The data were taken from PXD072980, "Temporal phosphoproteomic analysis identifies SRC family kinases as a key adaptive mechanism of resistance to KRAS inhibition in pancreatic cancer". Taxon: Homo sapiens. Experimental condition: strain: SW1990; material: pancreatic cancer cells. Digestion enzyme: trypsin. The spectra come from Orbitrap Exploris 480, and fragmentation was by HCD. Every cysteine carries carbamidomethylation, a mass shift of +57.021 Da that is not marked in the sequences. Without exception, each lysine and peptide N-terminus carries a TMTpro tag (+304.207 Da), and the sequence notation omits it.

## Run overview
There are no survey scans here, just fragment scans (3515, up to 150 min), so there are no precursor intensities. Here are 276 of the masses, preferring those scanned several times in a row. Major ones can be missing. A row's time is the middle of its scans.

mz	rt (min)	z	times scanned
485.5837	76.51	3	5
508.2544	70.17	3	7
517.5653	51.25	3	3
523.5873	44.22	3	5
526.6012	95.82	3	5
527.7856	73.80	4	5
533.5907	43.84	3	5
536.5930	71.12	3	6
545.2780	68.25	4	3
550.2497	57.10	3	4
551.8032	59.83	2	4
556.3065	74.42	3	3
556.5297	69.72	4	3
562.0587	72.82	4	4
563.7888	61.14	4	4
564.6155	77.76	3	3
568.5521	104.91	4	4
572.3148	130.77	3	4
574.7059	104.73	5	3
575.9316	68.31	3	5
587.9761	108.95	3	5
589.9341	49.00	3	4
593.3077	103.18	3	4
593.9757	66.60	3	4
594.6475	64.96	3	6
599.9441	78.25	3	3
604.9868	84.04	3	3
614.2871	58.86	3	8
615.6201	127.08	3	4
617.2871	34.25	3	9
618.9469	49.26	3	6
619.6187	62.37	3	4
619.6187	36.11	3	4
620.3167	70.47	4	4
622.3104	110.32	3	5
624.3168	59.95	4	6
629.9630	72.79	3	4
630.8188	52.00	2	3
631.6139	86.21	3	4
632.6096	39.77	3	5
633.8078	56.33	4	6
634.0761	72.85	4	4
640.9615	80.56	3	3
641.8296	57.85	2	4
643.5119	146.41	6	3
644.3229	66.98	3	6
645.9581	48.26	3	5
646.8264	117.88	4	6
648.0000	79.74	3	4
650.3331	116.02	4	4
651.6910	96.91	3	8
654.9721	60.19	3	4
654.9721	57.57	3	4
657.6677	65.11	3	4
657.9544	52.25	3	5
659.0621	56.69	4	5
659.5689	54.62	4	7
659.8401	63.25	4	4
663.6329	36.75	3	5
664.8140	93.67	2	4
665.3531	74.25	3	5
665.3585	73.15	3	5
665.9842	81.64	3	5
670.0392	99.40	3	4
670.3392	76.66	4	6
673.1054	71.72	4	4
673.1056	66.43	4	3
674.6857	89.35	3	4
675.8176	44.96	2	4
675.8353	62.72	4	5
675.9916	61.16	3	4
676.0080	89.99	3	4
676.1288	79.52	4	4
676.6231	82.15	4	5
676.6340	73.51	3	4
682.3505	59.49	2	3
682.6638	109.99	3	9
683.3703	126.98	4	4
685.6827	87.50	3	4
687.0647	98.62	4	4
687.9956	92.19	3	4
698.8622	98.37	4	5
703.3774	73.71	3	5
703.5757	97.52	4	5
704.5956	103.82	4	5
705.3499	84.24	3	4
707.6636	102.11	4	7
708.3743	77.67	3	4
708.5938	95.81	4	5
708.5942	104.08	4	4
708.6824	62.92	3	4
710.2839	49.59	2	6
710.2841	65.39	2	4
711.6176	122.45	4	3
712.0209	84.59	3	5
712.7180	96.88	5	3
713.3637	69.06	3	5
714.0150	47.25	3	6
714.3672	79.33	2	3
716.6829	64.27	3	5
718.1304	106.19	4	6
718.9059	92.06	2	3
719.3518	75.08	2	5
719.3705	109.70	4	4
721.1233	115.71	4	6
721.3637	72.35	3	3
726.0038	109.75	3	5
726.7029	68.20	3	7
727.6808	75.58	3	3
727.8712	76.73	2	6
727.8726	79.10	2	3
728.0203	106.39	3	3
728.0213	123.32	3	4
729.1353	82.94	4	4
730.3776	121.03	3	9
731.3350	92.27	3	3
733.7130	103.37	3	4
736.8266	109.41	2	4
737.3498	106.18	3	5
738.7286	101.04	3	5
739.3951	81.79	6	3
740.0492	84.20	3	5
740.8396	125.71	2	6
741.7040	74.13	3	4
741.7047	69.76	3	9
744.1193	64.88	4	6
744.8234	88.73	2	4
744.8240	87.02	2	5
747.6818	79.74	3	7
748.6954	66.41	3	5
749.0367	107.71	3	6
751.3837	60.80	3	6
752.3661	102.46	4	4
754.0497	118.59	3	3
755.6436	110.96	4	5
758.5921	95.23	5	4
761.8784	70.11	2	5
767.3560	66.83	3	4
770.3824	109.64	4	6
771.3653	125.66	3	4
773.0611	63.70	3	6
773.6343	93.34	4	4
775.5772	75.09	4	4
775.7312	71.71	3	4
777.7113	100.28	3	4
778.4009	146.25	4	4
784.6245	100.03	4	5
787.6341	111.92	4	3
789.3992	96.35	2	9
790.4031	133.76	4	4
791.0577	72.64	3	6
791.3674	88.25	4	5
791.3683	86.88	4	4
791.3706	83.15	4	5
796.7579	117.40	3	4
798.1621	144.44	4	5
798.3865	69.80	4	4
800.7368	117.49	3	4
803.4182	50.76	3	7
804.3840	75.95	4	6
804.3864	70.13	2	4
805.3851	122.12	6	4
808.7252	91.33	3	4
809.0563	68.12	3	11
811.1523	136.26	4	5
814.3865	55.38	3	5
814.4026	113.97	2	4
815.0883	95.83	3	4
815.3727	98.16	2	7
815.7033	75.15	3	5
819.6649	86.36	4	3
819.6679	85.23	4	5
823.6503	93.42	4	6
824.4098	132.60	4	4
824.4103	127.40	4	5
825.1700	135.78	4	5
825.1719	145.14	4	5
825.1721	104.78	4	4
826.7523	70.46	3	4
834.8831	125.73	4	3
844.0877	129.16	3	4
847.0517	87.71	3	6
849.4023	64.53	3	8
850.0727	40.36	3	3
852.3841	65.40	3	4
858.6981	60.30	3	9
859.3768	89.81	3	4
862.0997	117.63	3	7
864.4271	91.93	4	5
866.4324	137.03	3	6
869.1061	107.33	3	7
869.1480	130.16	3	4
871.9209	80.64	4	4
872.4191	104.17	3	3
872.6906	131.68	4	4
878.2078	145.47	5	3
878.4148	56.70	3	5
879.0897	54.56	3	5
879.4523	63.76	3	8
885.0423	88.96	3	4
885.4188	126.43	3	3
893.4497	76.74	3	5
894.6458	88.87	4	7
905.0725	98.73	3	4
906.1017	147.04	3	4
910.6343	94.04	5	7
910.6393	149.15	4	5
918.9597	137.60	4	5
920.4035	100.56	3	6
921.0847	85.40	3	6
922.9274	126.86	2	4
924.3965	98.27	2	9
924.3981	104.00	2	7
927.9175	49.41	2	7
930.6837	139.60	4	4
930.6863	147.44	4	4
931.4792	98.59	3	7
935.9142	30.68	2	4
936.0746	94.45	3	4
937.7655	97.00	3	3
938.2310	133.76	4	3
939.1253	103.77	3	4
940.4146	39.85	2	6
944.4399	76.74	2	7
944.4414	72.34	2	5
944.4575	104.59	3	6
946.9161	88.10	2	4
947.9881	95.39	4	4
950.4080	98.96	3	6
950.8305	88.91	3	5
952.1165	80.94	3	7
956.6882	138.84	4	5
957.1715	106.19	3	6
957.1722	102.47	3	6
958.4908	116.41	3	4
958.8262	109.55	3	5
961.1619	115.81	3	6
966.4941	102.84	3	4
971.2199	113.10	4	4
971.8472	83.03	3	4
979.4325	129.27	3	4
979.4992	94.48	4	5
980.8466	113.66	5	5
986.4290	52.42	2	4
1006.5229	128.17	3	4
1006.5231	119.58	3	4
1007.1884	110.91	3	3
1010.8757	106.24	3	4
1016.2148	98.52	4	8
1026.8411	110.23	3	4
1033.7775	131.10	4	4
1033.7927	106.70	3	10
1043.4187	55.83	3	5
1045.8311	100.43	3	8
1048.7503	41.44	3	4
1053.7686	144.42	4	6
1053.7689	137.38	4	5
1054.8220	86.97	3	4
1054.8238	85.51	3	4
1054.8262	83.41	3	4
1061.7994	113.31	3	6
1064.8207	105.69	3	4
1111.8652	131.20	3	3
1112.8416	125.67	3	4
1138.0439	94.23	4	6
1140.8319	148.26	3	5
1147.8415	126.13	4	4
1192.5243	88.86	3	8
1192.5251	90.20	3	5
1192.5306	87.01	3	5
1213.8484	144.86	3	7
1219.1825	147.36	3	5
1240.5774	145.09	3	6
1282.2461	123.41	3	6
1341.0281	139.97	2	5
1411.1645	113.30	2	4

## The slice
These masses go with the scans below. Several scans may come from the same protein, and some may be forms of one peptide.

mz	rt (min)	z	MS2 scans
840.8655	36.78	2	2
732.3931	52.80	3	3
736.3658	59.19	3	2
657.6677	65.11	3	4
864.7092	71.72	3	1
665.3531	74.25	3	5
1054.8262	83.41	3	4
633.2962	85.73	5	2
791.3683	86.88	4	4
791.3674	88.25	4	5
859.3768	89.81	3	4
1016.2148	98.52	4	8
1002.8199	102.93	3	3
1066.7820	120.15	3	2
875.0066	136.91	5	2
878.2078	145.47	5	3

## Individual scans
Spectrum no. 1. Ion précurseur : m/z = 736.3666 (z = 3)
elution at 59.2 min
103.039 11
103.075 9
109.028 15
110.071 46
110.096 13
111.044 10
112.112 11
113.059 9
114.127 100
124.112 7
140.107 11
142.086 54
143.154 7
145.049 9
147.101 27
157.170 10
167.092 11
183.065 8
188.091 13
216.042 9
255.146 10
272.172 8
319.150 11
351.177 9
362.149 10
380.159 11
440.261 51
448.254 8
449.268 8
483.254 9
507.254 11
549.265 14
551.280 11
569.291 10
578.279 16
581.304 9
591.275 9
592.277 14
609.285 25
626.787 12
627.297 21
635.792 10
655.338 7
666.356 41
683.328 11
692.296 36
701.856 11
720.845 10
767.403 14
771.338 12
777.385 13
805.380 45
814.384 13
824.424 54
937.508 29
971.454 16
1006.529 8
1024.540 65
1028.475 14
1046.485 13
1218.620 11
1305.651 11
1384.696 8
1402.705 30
Matched peaks: 1024.540 (y10), 824.424 (y8), 440.261 (y4), 110.071 (imm(H)), 805.380 (b4), 666.356 (y6), 692.296 (b3), 1402.705 (y14), 937.508 (y9), 971.454 (b6-H2O), 592.277 (b8^2+), 1028.475 (b7-H2O), 767.403 (y7), 777.385 (a4), 1046.485 (b7), 626.787 (b9-H2O^2+), 1305.651 (y13), 701.856 (y14^2+), 1218.620 (y12), 683.328 (b10-H2O^2+), 255.146 (y2-NH3), 635.792 (b9^2+), 720.845 (b11^2+), 216.042 (imm(Y(ph))), 581.304 (y11^2+), 449.268 (b2), 1006.529 (y10-H2O), 1384.696 (y14-H2O), 272.172 (y2)
Leading candidate: SGY[Phospho]IPSGHSLGTPEPAPR
Assignment confidence: 99%

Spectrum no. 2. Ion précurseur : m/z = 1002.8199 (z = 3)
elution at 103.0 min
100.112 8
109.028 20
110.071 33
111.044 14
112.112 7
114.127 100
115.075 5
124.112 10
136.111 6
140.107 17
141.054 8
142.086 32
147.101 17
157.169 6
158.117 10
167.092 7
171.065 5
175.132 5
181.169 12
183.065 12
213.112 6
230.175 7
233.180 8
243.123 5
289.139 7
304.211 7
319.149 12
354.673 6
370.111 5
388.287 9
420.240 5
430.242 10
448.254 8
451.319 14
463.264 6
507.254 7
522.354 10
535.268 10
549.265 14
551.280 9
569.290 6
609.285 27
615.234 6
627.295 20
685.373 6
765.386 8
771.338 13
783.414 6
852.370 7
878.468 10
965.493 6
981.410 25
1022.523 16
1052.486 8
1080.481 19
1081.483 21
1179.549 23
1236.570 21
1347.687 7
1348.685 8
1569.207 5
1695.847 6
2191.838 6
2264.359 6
Matched peaks: 110.071 (imm(H)), 981.410 (b6), 1179.549 (b8), 1081.483 (b7 isotope), 1236.570 (b9), 1080.481 (b7), 1022.523 (y6), 451.319 (y1), 878.468 (y4), 535.268 (b2), 522.354 (y2), 765.386 (y3), 1348.685 (y9 isotope), 1052.486 (a7), 852.370 (b5), 1347.687 (y9), 965.493 (y5), 420.240 (b1)
Leading candidate: DDGMEEVVGHTQGPLDGSLY[Phospho]AK
Assignment confidence: 99%

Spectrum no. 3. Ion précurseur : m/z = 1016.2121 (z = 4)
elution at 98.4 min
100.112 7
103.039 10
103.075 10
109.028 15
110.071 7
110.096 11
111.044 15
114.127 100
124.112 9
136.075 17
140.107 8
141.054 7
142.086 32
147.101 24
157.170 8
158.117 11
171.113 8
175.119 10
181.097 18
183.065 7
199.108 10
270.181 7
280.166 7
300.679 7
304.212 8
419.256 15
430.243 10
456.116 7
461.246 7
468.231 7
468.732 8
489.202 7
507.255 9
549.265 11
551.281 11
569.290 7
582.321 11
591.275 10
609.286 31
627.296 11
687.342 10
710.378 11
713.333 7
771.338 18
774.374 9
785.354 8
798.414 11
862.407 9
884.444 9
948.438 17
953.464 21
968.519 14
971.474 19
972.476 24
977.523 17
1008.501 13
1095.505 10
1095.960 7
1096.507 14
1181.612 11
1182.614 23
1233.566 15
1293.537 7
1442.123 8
Matched peaks: 953.464 (b6-H2O), 971.474 (b6), 136.075 (imm(Y)), 948.438 (y9), 419.256 (b1), 582.321 (b2), 710.378 (b3), 1181.612 (b8), 687.342 (y6), 1095.505 (y10), 175.119 (y1), 884.444 (b5), 774.374 (y7), 862.407 (y15^2+), 461.246 (y4), 110.071 (imm(H))
Leading candidate: NYQSSSPLPTVGSSY[Phospho]SSPDYSLQHFSSSPESQAR
Assignment confidence: 50%
Runners-up: NYQSSSPLPTVGSSYSS[Phospho]PDYSLQHFSSSPESQAR (prob. 10%); NYQSSSPLPTVGSSYSSPDY[Phospho]SLQHFSSSPESQAR (prob. 5%); NYQSSSPLPT[Phospho]VGSSYSSPDYSLQHFSSSPESQAR (prob. 5%); something unlisted (prob. 30%)
Localization is not certain.

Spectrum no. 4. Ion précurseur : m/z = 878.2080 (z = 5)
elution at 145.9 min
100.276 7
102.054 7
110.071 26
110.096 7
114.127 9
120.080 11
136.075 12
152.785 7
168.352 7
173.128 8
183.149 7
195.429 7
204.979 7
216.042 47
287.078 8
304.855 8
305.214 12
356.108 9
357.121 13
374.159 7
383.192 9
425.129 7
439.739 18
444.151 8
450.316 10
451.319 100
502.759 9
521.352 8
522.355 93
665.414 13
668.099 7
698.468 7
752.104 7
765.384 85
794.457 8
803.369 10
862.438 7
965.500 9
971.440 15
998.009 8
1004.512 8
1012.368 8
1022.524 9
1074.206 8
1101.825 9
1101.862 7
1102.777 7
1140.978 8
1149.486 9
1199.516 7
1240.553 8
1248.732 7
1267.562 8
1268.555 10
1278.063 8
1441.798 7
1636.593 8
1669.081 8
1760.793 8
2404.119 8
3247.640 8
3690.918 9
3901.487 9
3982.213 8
Compared with scan 2, the neutral mass is about 1380.57 Da heavier. Shared peaks include scan 2's y1, y2, y3, y5 and y6.
Matched peaks: 451.319 (y1), 522.355 (y2), 765.384 (y3), 216.042 (imm(Y(ph))), 110.071 (imm(H)), 439.739 (y4^2+), 971.440 (b5), 357.121 (internal LY[Phospho]), 136.075 (imm(Y)), 305.214 (intact tag), 120.080 (imm(F)), 1022.524 (y6), 965.500 (y5), 383.192 (y3^2+), 502.759 (y6-H2O^2+), 444.151 (internal SLY[Phospho]), 1004.512 (y6-H2O), 102.054 (imm(E))
Leading candidate: WDSYDNFSGHRDDGM[Oxidation]EEVVGHTQGPLDGSLY[Phospho]AK
Assignment confidence: 60%
Runners-up: something unlisted (prob. 40%)

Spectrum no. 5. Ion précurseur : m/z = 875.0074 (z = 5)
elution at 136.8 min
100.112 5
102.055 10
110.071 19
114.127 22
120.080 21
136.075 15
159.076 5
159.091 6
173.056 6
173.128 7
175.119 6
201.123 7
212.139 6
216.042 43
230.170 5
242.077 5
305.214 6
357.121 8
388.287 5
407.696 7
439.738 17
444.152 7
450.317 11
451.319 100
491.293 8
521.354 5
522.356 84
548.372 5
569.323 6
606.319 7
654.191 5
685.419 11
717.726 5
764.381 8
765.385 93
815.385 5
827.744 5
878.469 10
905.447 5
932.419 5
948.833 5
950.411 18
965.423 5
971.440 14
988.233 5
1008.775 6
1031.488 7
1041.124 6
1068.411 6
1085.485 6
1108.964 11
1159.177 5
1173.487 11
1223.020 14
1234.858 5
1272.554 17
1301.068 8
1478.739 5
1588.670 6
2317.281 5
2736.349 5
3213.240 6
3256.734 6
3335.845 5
Compared with scan 2, the neutral mass is about 1364.56 Da heavier. Recurring here: that scan's y1, y2, y3 and y4.
Matched peaks: 451.319 (y1), 765.385 (y3), 522.356 (y2), 216.042 (imm(Y(ph))), 120.080 (imm(F)), 110.071 (imm(H)), 950.411 (b13^2+), 439.738 (y4^2+), 1272.554 (b19^2+), 136.075 (imm(Y)), 1223.020 (b18^2+), 971.440 (b5), 1173.487 (b17^2+), 1108.964 (b16^2+), 102.055 (imm(E)), 878.469 (y4), 357.121 (internal LY[Phospho]), 1301.068 (b20^2+), 491.293 (b1), 173.128 (internal SL-CO), 606.319 (b2), 201.123 (internal SL), 444.152 (internal SLY[Phospho]), 305.214 (intact tag), 1041.124 (b25^3+), 173.056 (internal DG), 159.091 (imm(W)), 1008.775 (b24^3+), 1085.485 (b6), 905.447 (y14-H2O^2+)
Leading candidate: WDSYDNFSGHRDDGMEEVVGHTQGPLDGSLY[Phospho]AK
Assignment confidence: 99%

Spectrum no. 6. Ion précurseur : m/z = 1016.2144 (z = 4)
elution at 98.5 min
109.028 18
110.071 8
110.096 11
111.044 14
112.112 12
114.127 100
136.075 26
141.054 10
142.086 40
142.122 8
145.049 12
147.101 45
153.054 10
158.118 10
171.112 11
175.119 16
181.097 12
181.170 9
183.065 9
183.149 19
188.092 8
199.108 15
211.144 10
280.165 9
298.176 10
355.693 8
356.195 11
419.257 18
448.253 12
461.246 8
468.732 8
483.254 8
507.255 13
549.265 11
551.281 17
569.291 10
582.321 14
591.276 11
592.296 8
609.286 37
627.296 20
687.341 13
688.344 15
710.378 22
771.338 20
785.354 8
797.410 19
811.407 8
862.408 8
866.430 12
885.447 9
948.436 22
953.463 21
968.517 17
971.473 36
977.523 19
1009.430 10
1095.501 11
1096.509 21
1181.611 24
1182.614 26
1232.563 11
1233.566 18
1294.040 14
Matched peaks: 971.473 (b6), 1182.614 (b8 isotope), 136.075 (imm(Y)), 1181.611 (b8), 948.436 (y9), 710.378 (b3), 953.463 (b6-H2O), 797.410 (b4), 419.257 (b1), 175.119 (y1), 582.321 (b2), 687.341 (y6), 866.430 (b5-H2O), 1095.501 (y10), 1232.563 (y11), 298.176 (internal SPL), 280.165 (internal SPL-H2O), 110.071 (imm(H)), 461.246 (y4), 862.408 (y15^2+)
Leading candidate: NYQSSSPLPTVGSSY[Phospho]SSPDYSLQHFSSSPESQAR
Assignment confidence: 55%
Runners-up: NYQSSSPLPTVGSSYSSPDY[Phospho]SLQHFSSSPESQAR (prob. 10%); NYQSSSPLPTVGSSYSS[Phospho]PDYSLQHFSSSPESQAR (prob. 10%); something unlisted (prob. 25%)
Localization is not certain.

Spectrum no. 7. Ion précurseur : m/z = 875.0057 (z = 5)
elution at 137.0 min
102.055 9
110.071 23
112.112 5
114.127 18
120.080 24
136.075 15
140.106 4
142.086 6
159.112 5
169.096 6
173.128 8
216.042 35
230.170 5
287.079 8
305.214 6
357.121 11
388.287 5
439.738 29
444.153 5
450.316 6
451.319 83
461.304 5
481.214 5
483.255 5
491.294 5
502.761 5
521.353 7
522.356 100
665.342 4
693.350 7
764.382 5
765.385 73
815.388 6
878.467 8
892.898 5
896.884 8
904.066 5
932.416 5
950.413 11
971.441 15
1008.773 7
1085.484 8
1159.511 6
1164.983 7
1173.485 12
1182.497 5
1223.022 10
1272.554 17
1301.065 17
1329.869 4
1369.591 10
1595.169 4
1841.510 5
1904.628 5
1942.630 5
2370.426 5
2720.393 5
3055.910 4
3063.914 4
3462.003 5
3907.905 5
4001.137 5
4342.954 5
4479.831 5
Same precursor as scan 5 and at about the same time. The peaks in common include that scan's b19^2+, b20^2+, b24^3+, y1, y2, y3, y4 and y4^2+.
Matched peaks: 522.356 (y2), 451.319 (y1), 765.385 (y3), 216.042 (imm(Y(ph))), 439.738 (y4^2+), 120.080 (imm(F)), 110.071 (imm(H)), 1301.065 (b20^2+), 1272.554 (b19^2+), 971.441 (b5), 136.075 (imm(Y)), 1173.485 (b17^2+), 950.413 (b13^2+), 357.121 (internal LY[Phospho]), 1223.022 (b18^2+), 1369.591 (b21^2+), 102.055 (imm(E)), 1085.484 (b6), 878.467 (y4), 1008.773 (b24^3+), 693.350 (b3), 305.214 (intact tag), 502.761 (y6-H2O^2+), 444.153 (internal SLY[Phospho]), 892.898 (b12^2+), 483.255 (y5^2+), 491.294 (b1), 665.342 (y9-H2O^2+)
Leading candidate: WDSYDNFSGHRDDGMEEVVGHTQGPLDGSLY[Phospho]AK
Assignment confidence: 99%

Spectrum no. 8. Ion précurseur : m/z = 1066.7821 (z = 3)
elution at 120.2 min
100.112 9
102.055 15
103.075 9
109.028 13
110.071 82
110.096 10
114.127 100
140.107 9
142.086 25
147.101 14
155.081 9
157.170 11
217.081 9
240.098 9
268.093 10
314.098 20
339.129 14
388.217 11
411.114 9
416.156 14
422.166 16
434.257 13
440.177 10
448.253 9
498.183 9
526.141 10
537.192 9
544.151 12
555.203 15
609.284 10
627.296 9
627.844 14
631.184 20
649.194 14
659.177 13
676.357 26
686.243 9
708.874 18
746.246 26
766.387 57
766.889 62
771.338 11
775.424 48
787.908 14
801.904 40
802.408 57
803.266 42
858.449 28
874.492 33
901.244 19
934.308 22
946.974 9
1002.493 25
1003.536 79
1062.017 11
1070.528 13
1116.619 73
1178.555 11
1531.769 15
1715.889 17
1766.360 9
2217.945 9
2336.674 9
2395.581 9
Matched peaks: 110.071 (imm(H)), 1003.536 (b6), 1116.619 (b7), 766.889 (b10^2+ isotope), 802.408 (b11^2+ isotope), 766.387 (b10^2+), 775.424 (b4), 803.266 (y8-H3PO4), 801.904 (b11^2+), 874.492 (b5), 858.449 (b12^2+), 676.357 (b3), 746.246 (y7-H3PO4), 1002.493 (b14^2+), 934.308 (y9-H3PO4), 901.244 (y8), 708.874 (b9^2+), 1715.889 (b12), 102.055 (imm(E)), 1531.769 (b10), 416.156 (internal HYD), 649.194 (y6-H3PO4), 434.257 (b1), 155.081 (internal GP)
Leading candidate: ENQVVELHYDAICQYMGPSDT[Phospho]DDD
Assignment confidence: 50%
Runners-up: ENQVVELHYDAICQYMGPS[Phospho]DTDDD (prob. 45%)
Localization is not certain.

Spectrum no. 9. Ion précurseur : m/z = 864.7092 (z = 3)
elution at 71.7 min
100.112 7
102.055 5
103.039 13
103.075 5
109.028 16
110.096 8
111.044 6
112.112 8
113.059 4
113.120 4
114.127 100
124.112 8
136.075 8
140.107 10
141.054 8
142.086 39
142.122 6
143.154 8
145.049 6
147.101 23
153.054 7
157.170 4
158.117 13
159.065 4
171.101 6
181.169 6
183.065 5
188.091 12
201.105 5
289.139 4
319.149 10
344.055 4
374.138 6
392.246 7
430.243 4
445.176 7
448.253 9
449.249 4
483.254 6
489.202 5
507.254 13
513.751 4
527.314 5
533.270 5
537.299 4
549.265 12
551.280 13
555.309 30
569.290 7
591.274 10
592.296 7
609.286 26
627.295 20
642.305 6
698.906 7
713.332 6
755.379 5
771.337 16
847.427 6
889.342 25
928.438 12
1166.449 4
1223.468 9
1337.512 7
Matched peaks: 555.309 (b2), 889.342 (y7), 549.265 (y5), 928.438 (b5), 1223.468 (y11), 136.075 (imm(Y)), 445.176 (y7^2+), 392.246 (b1), 1337.512 (y12), 102.055 (imm(E)), 527.314 (a2), 1166.449 (y10), 537.299 (b2-H2O)
Leading candidate: SYPM[Oxidation]EPMVNGGGYPY[Phospho]ESASR
Assignment confidence: 90%

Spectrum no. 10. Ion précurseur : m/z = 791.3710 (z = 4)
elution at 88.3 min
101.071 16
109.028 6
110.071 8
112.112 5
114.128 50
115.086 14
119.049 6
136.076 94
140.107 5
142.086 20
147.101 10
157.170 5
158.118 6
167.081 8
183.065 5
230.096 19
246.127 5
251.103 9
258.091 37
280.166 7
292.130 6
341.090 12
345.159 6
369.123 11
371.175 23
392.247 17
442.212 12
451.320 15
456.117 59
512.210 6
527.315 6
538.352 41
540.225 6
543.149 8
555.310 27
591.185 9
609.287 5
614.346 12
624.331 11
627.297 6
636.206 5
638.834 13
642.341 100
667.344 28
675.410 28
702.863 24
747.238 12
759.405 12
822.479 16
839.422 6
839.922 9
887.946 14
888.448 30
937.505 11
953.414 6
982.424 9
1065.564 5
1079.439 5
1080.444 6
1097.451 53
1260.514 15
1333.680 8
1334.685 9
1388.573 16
Matched peaks: 642.341 (b3), 136.076 (imm(Y)), 456.117 (internal PY[Phospho]D), 1097.451 (b6), 538.352 (y2), 258.091 (internal PC), 667.344 (y9^2+), 675.410 (y3), 555.310 (b2), 702.863 (y10^2+), 371.175 (internal PCL), 230.096 (internal PC-CO), 392.247 (b1), 101.071 (imm(Q)), 822.479 (y4), 1388.573 (b8), 1260.514 (b7), 451.320 (y1), 887.946 (y13^2+), 638.834 (y8^2+), 341.090 (internal PY[Phospho]), 759.405 (y11^2+), 747.238 (internal PY[Phospho]DYQ), 614.346 (a3), 442.212 (internal PCLA), 937.505 (y5), 624.331 (b3-H2O), 982.424 (b5), 1334.685 (y9 isotope), 591.185 (internal YSPY[Phospho]), 251.103 (internal YS), 839.922 (y12^2+ isotope), 1333.680 (y9), 110.071 (imm(H)), 543.149 (internal SPY[Phospho]D), 292.130 (internal YQ), 527.315 (a2), 1080.444 (b6-H2O isotope), 345.159 (internal CLA), 839.422 (y12^2+), 1065.564 (y6), 1079.439 (b6-H2O)
Leading candidate: SYSPY[Phospho]DYQPCLAGPNQDFHSK
Assignment confidence: 99%

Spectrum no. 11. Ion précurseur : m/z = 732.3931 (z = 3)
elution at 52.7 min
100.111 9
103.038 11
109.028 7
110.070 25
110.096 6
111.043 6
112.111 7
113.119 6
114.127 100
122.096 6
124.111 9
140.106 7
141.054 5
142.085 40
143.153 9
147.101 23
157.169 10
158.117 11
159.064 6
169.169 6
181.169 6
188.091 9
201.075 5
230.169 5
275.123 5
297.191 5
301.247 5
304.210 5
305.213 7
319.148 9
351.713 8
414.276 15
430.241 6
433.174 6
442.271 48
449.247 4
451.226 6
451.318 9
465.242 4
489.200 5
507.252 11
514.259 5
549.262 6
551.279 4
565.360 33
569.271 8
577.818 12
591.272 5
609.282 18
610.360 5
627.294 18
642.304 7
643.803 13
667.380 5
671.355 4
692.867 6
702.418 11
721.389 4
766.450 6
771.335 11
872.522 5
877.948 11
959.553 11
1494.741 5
Matched peaks: 442.271 (b1), 565.360 (y2), 110.070 (imm(H)), 414.276 (a1), 959.553 (y6), 702.418 (y3), 451.318 (y1), 569.271 (b7^2+), 351.713 (y3^2+), 305.213 (intact tag), 766.450 (b5), 872.522 (y5), 610.360 (b3), 667.380 (b4)
Leading candidate: HPAGVY[Phospho]QVSGLHNK
Assignment confidence: 99%

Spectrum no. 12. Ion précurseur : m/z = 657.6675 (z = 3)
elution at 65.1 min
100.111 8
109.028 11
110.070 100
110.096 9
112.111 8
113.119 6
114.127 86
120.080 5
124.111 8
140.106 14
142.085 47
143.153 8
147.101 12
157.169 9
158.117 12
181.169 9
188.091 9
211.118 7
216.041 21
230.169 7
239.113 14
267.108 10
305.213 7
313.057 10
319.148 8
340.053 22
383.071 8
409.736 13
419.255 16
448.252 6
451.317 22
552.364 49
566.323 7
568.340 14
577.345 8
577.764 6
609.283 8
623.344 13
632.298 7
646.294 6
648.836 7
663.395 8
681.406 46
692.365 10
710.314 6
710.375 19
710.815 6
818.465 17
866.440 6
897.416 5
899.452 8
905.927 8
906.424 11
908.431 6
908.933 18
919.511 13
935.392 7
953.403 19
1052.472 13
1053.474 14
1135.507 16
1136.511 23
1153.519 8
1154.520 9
Matched peaks: 110.070 (imm(H)), 552.364 (y2), 681.406 (y3), 451.317 (y1), 216.041 (imm(Y(ph))), 710.375 (b4), 953.403 (b5), 818.465 (y4), 419.255 (b1), 1135.507 (b7-H2O), 1053.474 (b6 isotope), 239.113 (internal TH), 409.736 (y4^2+), 919.511 (y5), 1052.472 (b6), 623.344 (b3), 692.365 (b4-H2O), 267.108 (internal HE), 1154.520 (b7 isotope), 663.395 (y3-H2O), 1153.519 (b7), 935.392 (b5-H2O), 305.213 (intact tag), 566.323 (b2), 211.118 (internal TH-CO), 710.815 (b9^2+ isotope), 710.314 (b9^2+), 120.080 (imm(F))
Leading candidate: NFGSY[Phospho]VTHETK
Assignment confidence: 99%

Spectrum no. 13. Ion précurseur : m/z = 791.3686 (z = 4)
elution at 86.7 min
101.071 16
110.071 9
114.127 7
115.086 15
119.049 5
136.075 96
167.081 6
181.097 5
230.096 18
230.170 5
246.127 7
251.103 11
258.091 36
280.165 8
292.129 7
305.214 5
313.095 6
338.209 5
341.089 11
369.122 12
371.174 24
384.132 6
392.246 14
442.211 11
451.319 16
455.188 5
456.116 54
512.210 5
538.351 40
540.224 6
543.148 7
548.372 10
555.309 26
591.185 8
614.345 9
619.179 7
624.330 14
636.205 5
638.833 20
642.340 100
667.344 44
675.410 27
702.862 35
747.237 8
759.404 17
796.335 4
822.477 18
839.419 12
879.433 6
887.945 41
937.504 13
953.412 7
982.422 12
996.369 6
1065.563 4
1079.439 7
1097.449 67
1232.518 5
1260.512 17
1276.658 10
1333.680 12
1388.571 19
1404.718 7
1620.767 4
The same precursor as scan 10, but 2 min earlier. Shared peaks include that scan's y6, y8^2+, y9, y9^2+, y10^2+, y11^2+, y12^2+ and y13^2+.
Matched peaks: 642.340 (b3), 136.075 (imm(Y)), 1097.449 (b6), 456.116 (internal PY[Phospho]D), 667.344 (y9^2+), 887.945 (y13^2+), 538.351 (y2), 258.091 (internal PC), 702.862 (y10^2+), 675.410 (y3), 555.309 (b2), 371.174 (internal PCL), 638.833 (y8^2+), 1388.571 (b8), 822.477 (y4), 230.096 (internal PC-CO), 759.404 (y11^2+), 1260.512 (b7), 451.319 (y1), 101.071 (imm(Q)), 392.246 (b1), 624.330 (b3-H2O), 937.504 (y5), 982.422 (b5), 1333.680 (y9), 839.419 (y12^2+), 341.089 (internal PY[Phospho]), 442.211 (internal PCLA), 251.103 (internal YS), 1276.658 (y8), 614.345 (a3), 110.071 (imm(H)), 747.237 (internal PY[Phospho]DYQ), 591.185 (internal YSPY[Phospho]), 619.179 (internal PY[Phospho]DY), 1404.718 (y10), 543.148 (internal SPY[Phospho]D), 292.129 (internal YQ), 1079.439 (b6-H2O), 879.433 (y13-NH3^2+), 313.095 (internal PY[Phospho]-CO), 338.209 (y3^2+), 305.214 (intact tag), 1232.518 (a7), 455.188 (internal PNQD), 1065.563 (y6)
Leading candidate: SYSPY[Phospho]DYQPCLAGPNQDFHSK
Assignment confidence: 99%

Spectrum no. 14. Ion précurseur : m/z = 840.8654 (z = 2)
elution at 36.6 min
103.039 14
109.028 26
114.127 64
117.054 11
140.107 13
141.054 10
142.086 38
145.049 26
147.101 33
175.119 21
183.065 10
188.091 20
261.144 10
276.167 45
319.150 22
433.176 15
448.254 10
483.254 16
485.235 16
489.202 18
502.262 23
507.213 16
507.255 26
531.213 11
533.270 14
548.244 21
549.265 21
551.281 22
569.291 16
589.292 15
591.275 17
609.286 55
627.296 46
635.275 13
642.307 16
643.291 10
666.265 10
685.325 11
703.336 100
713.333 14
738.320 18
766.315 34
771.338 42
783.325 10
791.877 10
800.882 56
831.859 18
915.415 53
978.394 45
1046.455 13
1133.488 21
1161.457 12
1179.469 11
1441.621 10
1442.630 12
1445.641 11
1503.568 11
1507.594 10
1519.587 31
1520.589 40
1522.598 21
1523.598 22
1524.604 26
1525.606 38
Matched peaks: 703.336 (y6), 915.415 (y8), 978.394 (b5), 276.167 (y2), 766.315 (b3), 502.262 (y4), 548.244 (b1), 175.119 (y1), 1133.488 (y10), 831.859 (p-H2O^2+), 738.320 (a3), 485.235 (y4-NH3), 589.292 (y5), 635.275 (b2), 1046.455 (y9), 1161.457 (b7-H2O), 685.325 (y6-H2O), 1179.469 (b7), 791.877 (p-H3PO4^2+)
Leading candidate: Y[Phospho]SMPDNSPETR
Assignment confidence: 99%

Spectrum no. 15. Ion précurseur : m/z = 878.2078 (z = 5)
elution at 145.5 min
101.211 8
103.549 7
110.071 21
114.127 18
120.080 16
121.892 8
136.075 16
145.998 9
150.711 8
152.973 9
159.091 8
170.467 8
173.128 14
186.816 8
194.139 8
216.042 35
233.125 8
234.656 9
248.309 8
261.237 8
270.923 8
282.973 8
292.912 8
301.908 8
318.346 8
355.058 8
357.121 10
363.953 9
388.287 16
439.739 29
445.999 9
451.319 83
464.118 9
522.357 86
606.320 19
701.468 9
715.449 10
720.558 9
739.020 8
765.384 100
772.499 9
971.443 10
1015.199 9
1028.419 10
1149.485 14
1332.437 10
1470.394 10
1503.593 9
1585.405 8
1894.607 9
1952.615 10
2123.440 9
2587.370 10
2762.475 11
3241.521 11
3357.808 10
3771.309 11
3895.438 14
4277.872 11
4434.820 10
Against scan 5, the neutral mass is about 16.00 Da heavier. Shared peaks include that scan's b2, b5, y1, y2, y3 and y4^2+.
Matched peaks: 765.384 (y3), 522.357 (y2), 451.319 (y1), 216.042 (imm(Y(ph))), 439.739 (y4^2+), 110.071 (imm(H)), 606.320 (b2), 136.075 (imm(Y)), 120.080 (imm(F)), 357.121 (internal LY[Phospho]), 971.443 (b5), 159.091 (imm(W))
Leading candidate: WDSYDNFSGHRDDGM[Oxidation]EEVVGHTQGPLDGSLY[Phospho]AK
Assignment confidence: 60%
Runners-up: something unlisted (prob. 40%)

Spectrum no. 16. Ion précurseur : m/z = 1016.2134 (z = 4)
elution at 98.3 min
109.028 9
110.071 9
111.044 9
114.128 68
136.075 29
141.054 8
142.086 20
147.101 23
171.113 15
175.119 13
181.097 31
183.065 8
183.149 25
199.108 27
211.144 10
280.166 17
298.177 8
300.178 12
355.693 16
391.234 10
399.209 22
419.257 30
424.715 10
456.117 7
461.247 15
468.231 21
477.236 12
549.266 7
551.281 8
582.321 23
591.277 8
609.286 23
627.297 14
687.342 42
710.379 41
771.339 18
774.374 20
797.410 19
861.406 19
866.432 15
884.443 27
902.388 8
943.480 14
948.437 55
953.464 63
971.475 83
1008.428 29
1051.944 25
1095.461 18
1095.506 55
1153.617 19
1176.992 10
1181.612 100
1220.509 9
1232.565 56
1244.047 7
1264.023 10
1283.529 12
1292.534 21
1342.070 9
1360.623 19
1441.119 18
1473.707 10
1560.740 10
Matched peaks: 1181.612 (b8), 971.475 (b6), 953.464 (b6-H2O), 1232.565 (y11), 948.437 (y9), 1095.506 (y10), 687.342 (y6), 710.379 (b3), 181.097 (internal PT-H2O), 419.257 (b1), 1008.428 (y17^2+), 136.075 (imm(Y)), 199.108 (internal PT), 884.443 (b5), 183.149 (internal PL-CO), 1051.944 (y18^2+), 582.321 (b2), 1292.534 (y23^2+), 774.374 (y7), 1360.623 (y12), 1153.617 (a8), 861.406 (y8), 797.410 (b4), 1441.119 (y26^2+), 1095.461 (y19^2+), 280.166 (internal SPL-H2O), 461.247 (y4), 866.432 (b5-H2O), 171.113 (internal PT-CO), 943.480 (a6), 175.119 (y1), 1283.529 (y23-H2O^2+), 211.144 (internal PL), 1264.023 (y22^2+), 1176.992 (y20^2+), 1473.707 (y13), 1560.740 (y14), 110.071 (imm(H)), 1220.509 (y21^2+), 1342.070 (y24^2+), 298.177 (internal SPL), 902.388 (y15^2+), 456.117 (internal PDY[Phospho])
Leading candidate: NYQSSSPLPTVGSSYSSPDY[Phospho]SLQHFSSSPESQAR
Assignment confidence: 99%

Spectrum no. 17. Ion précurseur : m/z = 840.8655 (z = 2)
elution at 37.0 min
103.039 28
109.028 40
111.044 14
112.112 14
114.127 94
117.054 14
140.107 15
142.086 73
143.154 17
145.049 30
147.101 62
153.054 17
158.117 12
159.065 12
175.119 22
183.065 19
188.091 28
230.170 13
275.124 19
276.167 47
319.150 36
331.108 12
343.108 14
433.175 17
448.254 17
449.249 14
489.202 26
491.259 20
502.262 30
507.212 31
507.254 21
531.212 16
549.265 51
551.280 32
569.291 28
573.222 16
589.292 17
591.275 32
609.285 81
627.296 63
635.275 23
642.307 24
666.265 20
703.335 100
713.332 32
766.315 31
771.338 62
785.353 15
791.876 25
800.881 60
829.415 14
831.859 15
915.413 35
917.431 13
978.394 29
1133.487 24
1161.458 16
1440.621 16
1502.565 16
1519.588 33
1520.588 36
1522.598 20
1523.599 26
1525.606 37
Same precursor as scan 14 and at about the same time. Recurring here: scan 14's b5, y1, y2, y4, y5, y6, y8 and y10.
Matched peaks: 703.335 (y6), 276.167 (y2), 915.413 (y8), 766.315 (b3), 502.262 (y4), 978.394 (b5), 791.876 (p-H3PO4^2+), 1133.487 (y10), 635.275 (b2), 175.119 (y1), 589.292 (y5), 1161.458 (b7-H2O), 831.859 (p-H2O^2+)
Leading candidate: Y[Phospho]SMPDNSPETR
Assignment confidence: 99%

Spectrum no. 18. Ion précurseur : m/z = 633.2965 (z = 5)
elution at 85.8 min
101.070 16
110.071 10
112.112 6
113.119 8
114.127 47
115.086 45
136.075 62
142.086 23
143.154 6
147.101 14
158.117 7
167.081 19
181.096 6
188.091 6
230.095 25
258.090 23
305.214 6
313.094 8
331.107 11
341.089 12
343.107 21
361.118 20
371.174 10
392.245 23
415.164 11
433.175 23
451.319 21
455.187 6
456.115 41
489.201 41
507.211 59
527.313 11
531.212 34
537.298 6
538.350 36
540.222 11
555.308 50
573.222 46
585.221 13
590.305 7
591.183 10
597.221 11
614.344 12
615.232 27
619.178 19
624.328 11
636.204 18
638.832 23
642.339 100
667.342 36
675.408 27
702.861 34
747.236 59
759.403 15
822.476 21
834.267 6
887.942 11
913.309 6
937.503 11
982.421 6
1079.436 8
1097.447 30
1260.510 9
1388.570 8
The same neutral mass as scan 13, at another charge. The peaks in common include that scan's y3, y4, y5, y8^2+, y9^2+, y10^2+, y11^2+ and y13^2+.
Matched peaks: 642.339 (b3), 136.075 (imm(Y)), 747.236 (internal PY[Phospho]DYQ), 555.308 (b2), 456.115 (internal PY[Phospho]D), 667.342 (y9^2+), 538.350 (y2), 702.861 (y10^2+), 1097.447 (b6), 675.408 (y3), 230.095 (internal PC-CO), 638.832 (y8^2+), 392.245 (b1), 258.090 (internal PC), 451.319 (y1), 822.476 (y4), 619.178 (internal PY[Phospho]DY), 101.070 (imm(Q)), 759.403 (y11^2+), 341.089 (internal PY[Phospho]), 614.344 (a3), 527.313 (a2), 937.503 (y5), 624.328 (b3-H2O), 887.942 (y13^2+), 110.071 (imm(H)), 371.174 (internal PCL), 591.183 (internal YSPY[Phospho]), 1260.510 (b7), 1388.570 (b8), 313.094 (internal PY[Phospho]-CO), 1079.436 (b6-H2O), 590.305 (y7^2+), 305.214 (intact tag), 982.421 (b5), 455.187 (internal PNQD), 537.298 (b2-H2O)
Leading candidate: SYSPY[Phospho]DYQPCLAGPNQDFHSK
Assignment confidence: 99%

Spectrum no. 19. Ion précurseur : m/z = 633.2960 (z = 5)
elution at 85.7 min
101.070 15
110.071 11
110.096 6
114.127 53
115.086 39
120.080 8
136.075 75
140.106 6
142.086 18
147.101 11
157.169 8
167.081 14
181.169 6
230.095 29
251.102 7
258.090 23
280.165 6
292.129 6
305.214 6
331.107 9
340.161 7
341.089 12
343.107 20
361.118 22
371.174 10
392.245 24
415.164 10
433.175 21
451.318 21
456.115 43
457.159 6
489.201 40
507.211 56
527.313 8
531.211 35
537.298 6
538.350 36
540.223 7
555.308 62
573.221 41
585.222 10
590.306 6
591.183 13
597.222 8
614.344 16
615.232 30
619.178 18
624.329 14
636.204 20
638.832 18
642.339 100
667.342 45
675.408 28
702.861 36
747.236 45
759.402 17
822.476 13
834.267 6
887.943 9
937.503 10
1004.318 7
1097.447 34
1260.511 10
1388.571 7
Same neutral mass as scan 13, in a different charge state. Shared peaks include scan 13's y3, y4, y5, y8^2+, y9^2+, y10^2+, y11^2+ and y13^2+.
Matched peaks: 642.339 (b3), 136.075 (imm(Y)), 555.308 (b2), 747.236 (internal PY[Phospho]DYQ), 667.342 (y9^2+), 456.115 (internal PY[Phospho]D), 538.350 (y2), 702.861 (y10^2+), 1097.447 (b6), 230.095 (internal PC-CO), 675.408 (y3), 392.245 (b1), 258.090 (internal PC), 451.318 (y1), 619.178 (internal PY[Phospho]DY), 638.832 (y8^2+), 759.402 (y11^2+), 614.344 (a3), 101.070 (imm(Q)), 624.329 (b3-H2O), 591.183 (internal YSPY[Phospho]), 822.476 (y4), 341.089 (internal PY[Phospho]), 110.071 (imm(H)), 371.174 (internal PCL), 1260.511 (b7), 937.503 (y5), 887.943 (y13^2+), 527.313 (a2), 120.080 (imm(F)), 251.102 (internal YS), 1388.571 (b8), 340.161 (internal PNQ), 590.306 (y7^2+), 537.298 (b2-H2O), 305.214 (intact tag), 292.129 (internal YQ)
Leading candidate: SYSPY[Phospho]DYQPCLAGPNQDFHSK
Assignment confidence: 98%

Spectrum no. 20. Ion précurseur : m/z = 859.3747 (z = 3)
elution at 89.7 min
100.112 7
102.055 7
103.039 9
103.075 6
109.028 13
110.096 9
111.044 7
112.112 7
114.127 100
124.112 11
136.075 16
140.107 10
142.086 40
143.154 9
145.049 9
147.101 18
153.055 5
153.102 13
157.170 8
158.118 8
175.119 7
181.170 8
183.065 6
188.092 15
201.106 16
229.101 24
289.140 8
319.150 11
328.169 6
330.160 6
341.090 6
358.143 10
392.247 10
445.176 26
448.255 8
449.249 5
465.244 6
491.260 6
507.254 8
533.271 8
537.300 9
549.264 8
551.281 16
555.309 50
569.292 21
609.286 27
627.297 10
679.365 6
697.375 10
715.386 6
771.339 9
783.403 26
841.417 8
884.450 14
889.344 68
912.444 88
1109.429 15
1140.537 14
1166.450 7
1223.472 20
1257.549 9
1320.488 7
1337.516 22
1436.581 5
Compared with scan 9, this peptide measures about 16.00 Da lighter. Recurring here: that scan's b1, b2, y5, y7, y7^2+, y10, y11 and y12. Shifted by that mass: scan 9's b5 to 912.444.
Matched peaks: 912.444 (b5), 889.344 (y7), 555.309 (b2), 445.176 (y7^2+), 783.403 (b4), 229.101 (internal PM), 1337.516 (y12), 1223.472 (y11), 201.106 (internal PM-CO), 136.075 (imm(Y)), 1109.429 (y9), 1140.537 (b7), 884.450 (a5), 358.143 (internal PME), 392.247 (b1), 537.300 (b2-H2O), 549.264 (y5), 1166.450 (y10), 1320.488 (y12-NH3), 175.119 (y1), 102.055 (imm(E)), 341.090 (internal PY[Phospho]), 328.169 (internal PMV), 1436.581 (y13)
Leading candidate: SYPMEPMVNGGGYPY[Phospho]ESASR
Assignment confidence: 99%

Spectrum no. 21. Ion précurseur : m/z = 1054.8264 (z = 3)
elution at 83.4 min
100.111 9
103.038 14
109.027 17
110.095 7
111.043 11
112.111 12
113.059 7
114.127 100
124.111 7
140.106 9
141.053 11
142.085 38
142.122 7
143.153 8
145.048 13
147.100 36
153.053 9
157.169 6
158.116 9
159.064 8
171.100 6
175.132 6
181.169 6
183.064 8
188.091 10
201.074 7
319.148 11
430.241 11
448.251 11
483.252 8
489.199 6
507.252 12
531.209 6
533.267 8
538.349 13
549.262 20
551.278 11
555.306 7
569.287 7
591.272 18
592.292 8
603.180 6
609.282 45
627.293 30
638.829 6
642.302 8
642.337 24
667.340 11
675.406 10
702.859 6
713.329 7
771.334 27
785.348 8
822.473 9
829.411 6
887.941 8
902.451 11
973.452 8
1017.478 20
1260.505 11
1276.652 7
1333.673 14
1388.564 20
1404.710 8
Same neutral mass as scan 10, at another charge, but 5 min earlier. A modification may sit on another residue here, which would move the fragments between the two sites. The peaks in common include that scan's y2, y3, y4, y8^2+, y9, y9^2+, y10^2+ and y13^2+.
Matched peaks: 642.337 (b3), 1388.564 (b8), 1017.478 (b6), 1333.673 (y9), 538.349 (y2), 1260.505 (b7), 667.340 (y9^2+), 902.451 (b5), 675.406 (y3), 822.473 (y4), 1404.710 (y10), 887.941 (y13^2+), 1276.652 (y8), 555.306 (b2), 702.859 (y10^2+), 638.829 (y8^2+)
Leading candidate: SYSPYDY[Phospho]QPCLAGPNQDFHSK
Assignment confidence: 99%

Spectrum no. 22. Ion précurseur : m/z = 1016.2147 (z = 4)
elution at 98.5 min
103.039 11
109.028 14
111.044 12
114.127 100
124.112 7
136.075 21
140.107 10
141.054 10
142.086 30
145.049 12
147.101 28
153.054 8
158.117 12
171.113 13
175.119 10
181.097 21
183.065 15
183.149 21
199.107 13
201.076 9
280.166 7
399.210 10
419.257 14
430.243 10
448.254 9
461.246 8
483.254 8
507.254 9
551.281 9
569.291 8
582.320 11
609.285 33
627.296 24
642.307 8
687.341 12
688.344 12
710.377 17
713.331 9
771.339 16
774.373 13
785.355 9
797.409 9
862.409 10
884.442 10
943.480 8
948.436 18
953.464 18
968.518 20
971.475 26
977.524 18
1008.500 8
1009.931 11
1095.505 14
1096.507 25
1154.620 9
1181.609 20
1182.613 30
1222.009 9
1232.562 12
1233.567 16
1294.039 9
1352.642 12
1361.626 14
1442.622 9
Matched peaks: 971.475 (b6), 136.075 (imm(Y)), 1181.609 (b8), 948.436 (y9), 953.464 (b6-H2O), 710.377 (b3), 1233.567 (y11 isotope), 1095.505 (y10), 419.257 (b1), 774.373 (y7), 687.341 (y6), 1232.562 (y11), 582.320 (b2), 175.119 (y1), 884.442 (b5), 862.409 (y15^2+), 797.409 (b4), 943.480 (a6), 461.246 (y4)
Leading candidate: NYQSSSPLPTVGSSY[Phospho]SSPDYSLQHFSSSPESQAR
Assignment confidence: 45%
Runners-up: NYQSSSPLPTVGSSYSS[Phospho]PDYSLQHFSSSPESQAR (prob. 15%); NYQSSSPLPTVGSSYSSPDY[Phospho]SLQHFSSSPESQAR (prob. 10%); NYQSSSPLPTVGS[Phospho]SYSSPDYSLQHFSSSPESQAR (prob. 5%); something unlisted (prob. 25%)
Localization is not certain.

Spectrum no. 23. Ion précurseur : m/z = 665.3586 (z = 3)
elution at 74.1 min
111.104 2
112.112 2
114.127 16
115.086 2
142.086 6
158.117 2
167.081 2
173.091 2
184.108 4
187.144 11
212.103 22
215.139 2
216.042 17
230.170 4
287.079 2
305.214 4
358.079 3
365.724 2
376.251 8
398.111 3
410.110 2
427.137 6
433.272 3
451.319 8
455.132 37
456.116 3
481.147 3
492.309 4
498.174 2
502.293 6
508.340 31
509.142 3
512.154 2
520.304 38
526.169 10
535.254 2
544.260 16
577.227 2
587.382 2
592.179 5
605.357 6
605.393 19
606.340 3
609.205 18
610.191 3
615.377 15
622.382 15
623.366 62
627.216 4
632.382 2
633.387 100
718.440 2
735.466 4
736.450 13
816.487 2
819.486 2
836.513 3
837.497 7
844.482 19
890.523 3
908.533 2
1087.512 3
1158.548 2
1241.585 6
Matched peaks: 633.387 (b4), 520.304 (b3), 455.132 (internal PNY[Phospho]), 508.340 (y2), 212.103 (internal PN), 844.482 (b6), 605.393 (a4), 216.042 (imm(Y(ph))), 615.377 (b4-H2O), 622.382 (y3), 187.144 (internal TI-CO), 526.169 (internal PNY[Phospho]A), 376.251 (b1), 451.319 (y1), 1241.585 (b9-H2O), 605.357 (y3-NH3), 502.293 (b3-H2O), 305.214 (intact tag), 492.309 (a3), 627.216 (internal PNY[Phospho]AT), 735.466 (y4), 184.108 (internal PN-CO), 1087.512 (b7), 358.079 (internal NY[Phospho]), 433.272 (b2), 890.523 (y6-NH3), 836.513 (y5), 819.486 (y5-NH3), 718.440 (y4-NH3), 215.139 (internal TI), 816.487 (a6), 1158.548 (b8), 173.091 (internal AT)
Leading candidate: AGSLPNY[Phospho]ATINGK
Assignment confidence: 99%

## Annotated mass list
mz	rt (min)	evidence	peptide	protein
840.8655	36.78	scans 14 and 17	Y[Phospho]SMPDNSPETR	TNS1
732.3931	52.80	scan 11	HPAGVY[Phospho]QVSGLHNK	TNS1
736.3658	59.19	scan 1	SGY[Phospho]IPSGHSLGTPEPAPR	TNS1
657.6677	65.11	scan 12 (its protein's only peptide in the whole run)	NFGSY[Phospho]VTHETK	DYNLL1 (or a close relative) (rests on one peptide)
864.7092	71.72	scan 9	SYPM[Oxidation]EPMVNGGGYPY[Phospho]ESASR	TNS1
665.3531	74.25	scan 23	AGSLPNY[Phospho]ATINGK	TNS1
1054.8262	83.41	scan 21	SYSPYDY[Phospho]QPCLAGPNQDFHSK	TNS1
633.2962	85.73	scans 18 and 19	SYSPY[Phospho]DYQPCLAGPNQDFHSK	TNS1
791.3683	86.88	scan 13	SYSPY[Phospho]DYQPCLAGPNQDFHSK	TNS1
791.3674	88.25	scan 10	SYSPY[Phospho]DYQPCLAGPNQDFHSK	TNS1
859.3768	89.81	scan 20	SYPMEPMVNGGGYPY[Phospho]ESASR	TNS1
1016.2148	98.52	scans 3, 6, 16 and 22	NYQSSSPLPTVGSSYSSPDY[Phospho]SLQHFSSSPESQAR	TNS1
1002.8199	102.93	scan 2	DDGMEEVVGHTQGPLDGSLY[Phospho]AK	TNS1
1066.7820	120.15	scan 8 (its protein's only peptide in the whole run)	ENQVVELHYDAICQYMGPSDT[Phospho]DDD (site uncertain)	GPKOW (rests on one peptide)
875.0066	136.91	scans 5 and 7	WDSYDNFSGHRDDGMEEVVGHTQGPLDGSLY[Phospho]AK	TNS1
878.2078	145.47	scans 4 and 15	WDSYDNFSGHRDDGM[Oxidation]EEVVGHTQGPLDGSLY[Phospho]AK (uncertain)	TNS1, if the peptide is right

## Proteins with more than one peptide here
- Scans 1, 2, 5, 7, 9, 10, 11, 13, 14, 16, 17, 18, 19, 20, 21 and 23: 9 peptides of Tensin-1 (TNS1, Q9HBL0). These scans cover residues 461-493, 672-691, 889-906, 917-937, 1234-1267, 1353-1366, 1502-1514 and 1544-1554 of its 1839 residues. Scans 3, 4, 6, 15 and 22 may belong here too.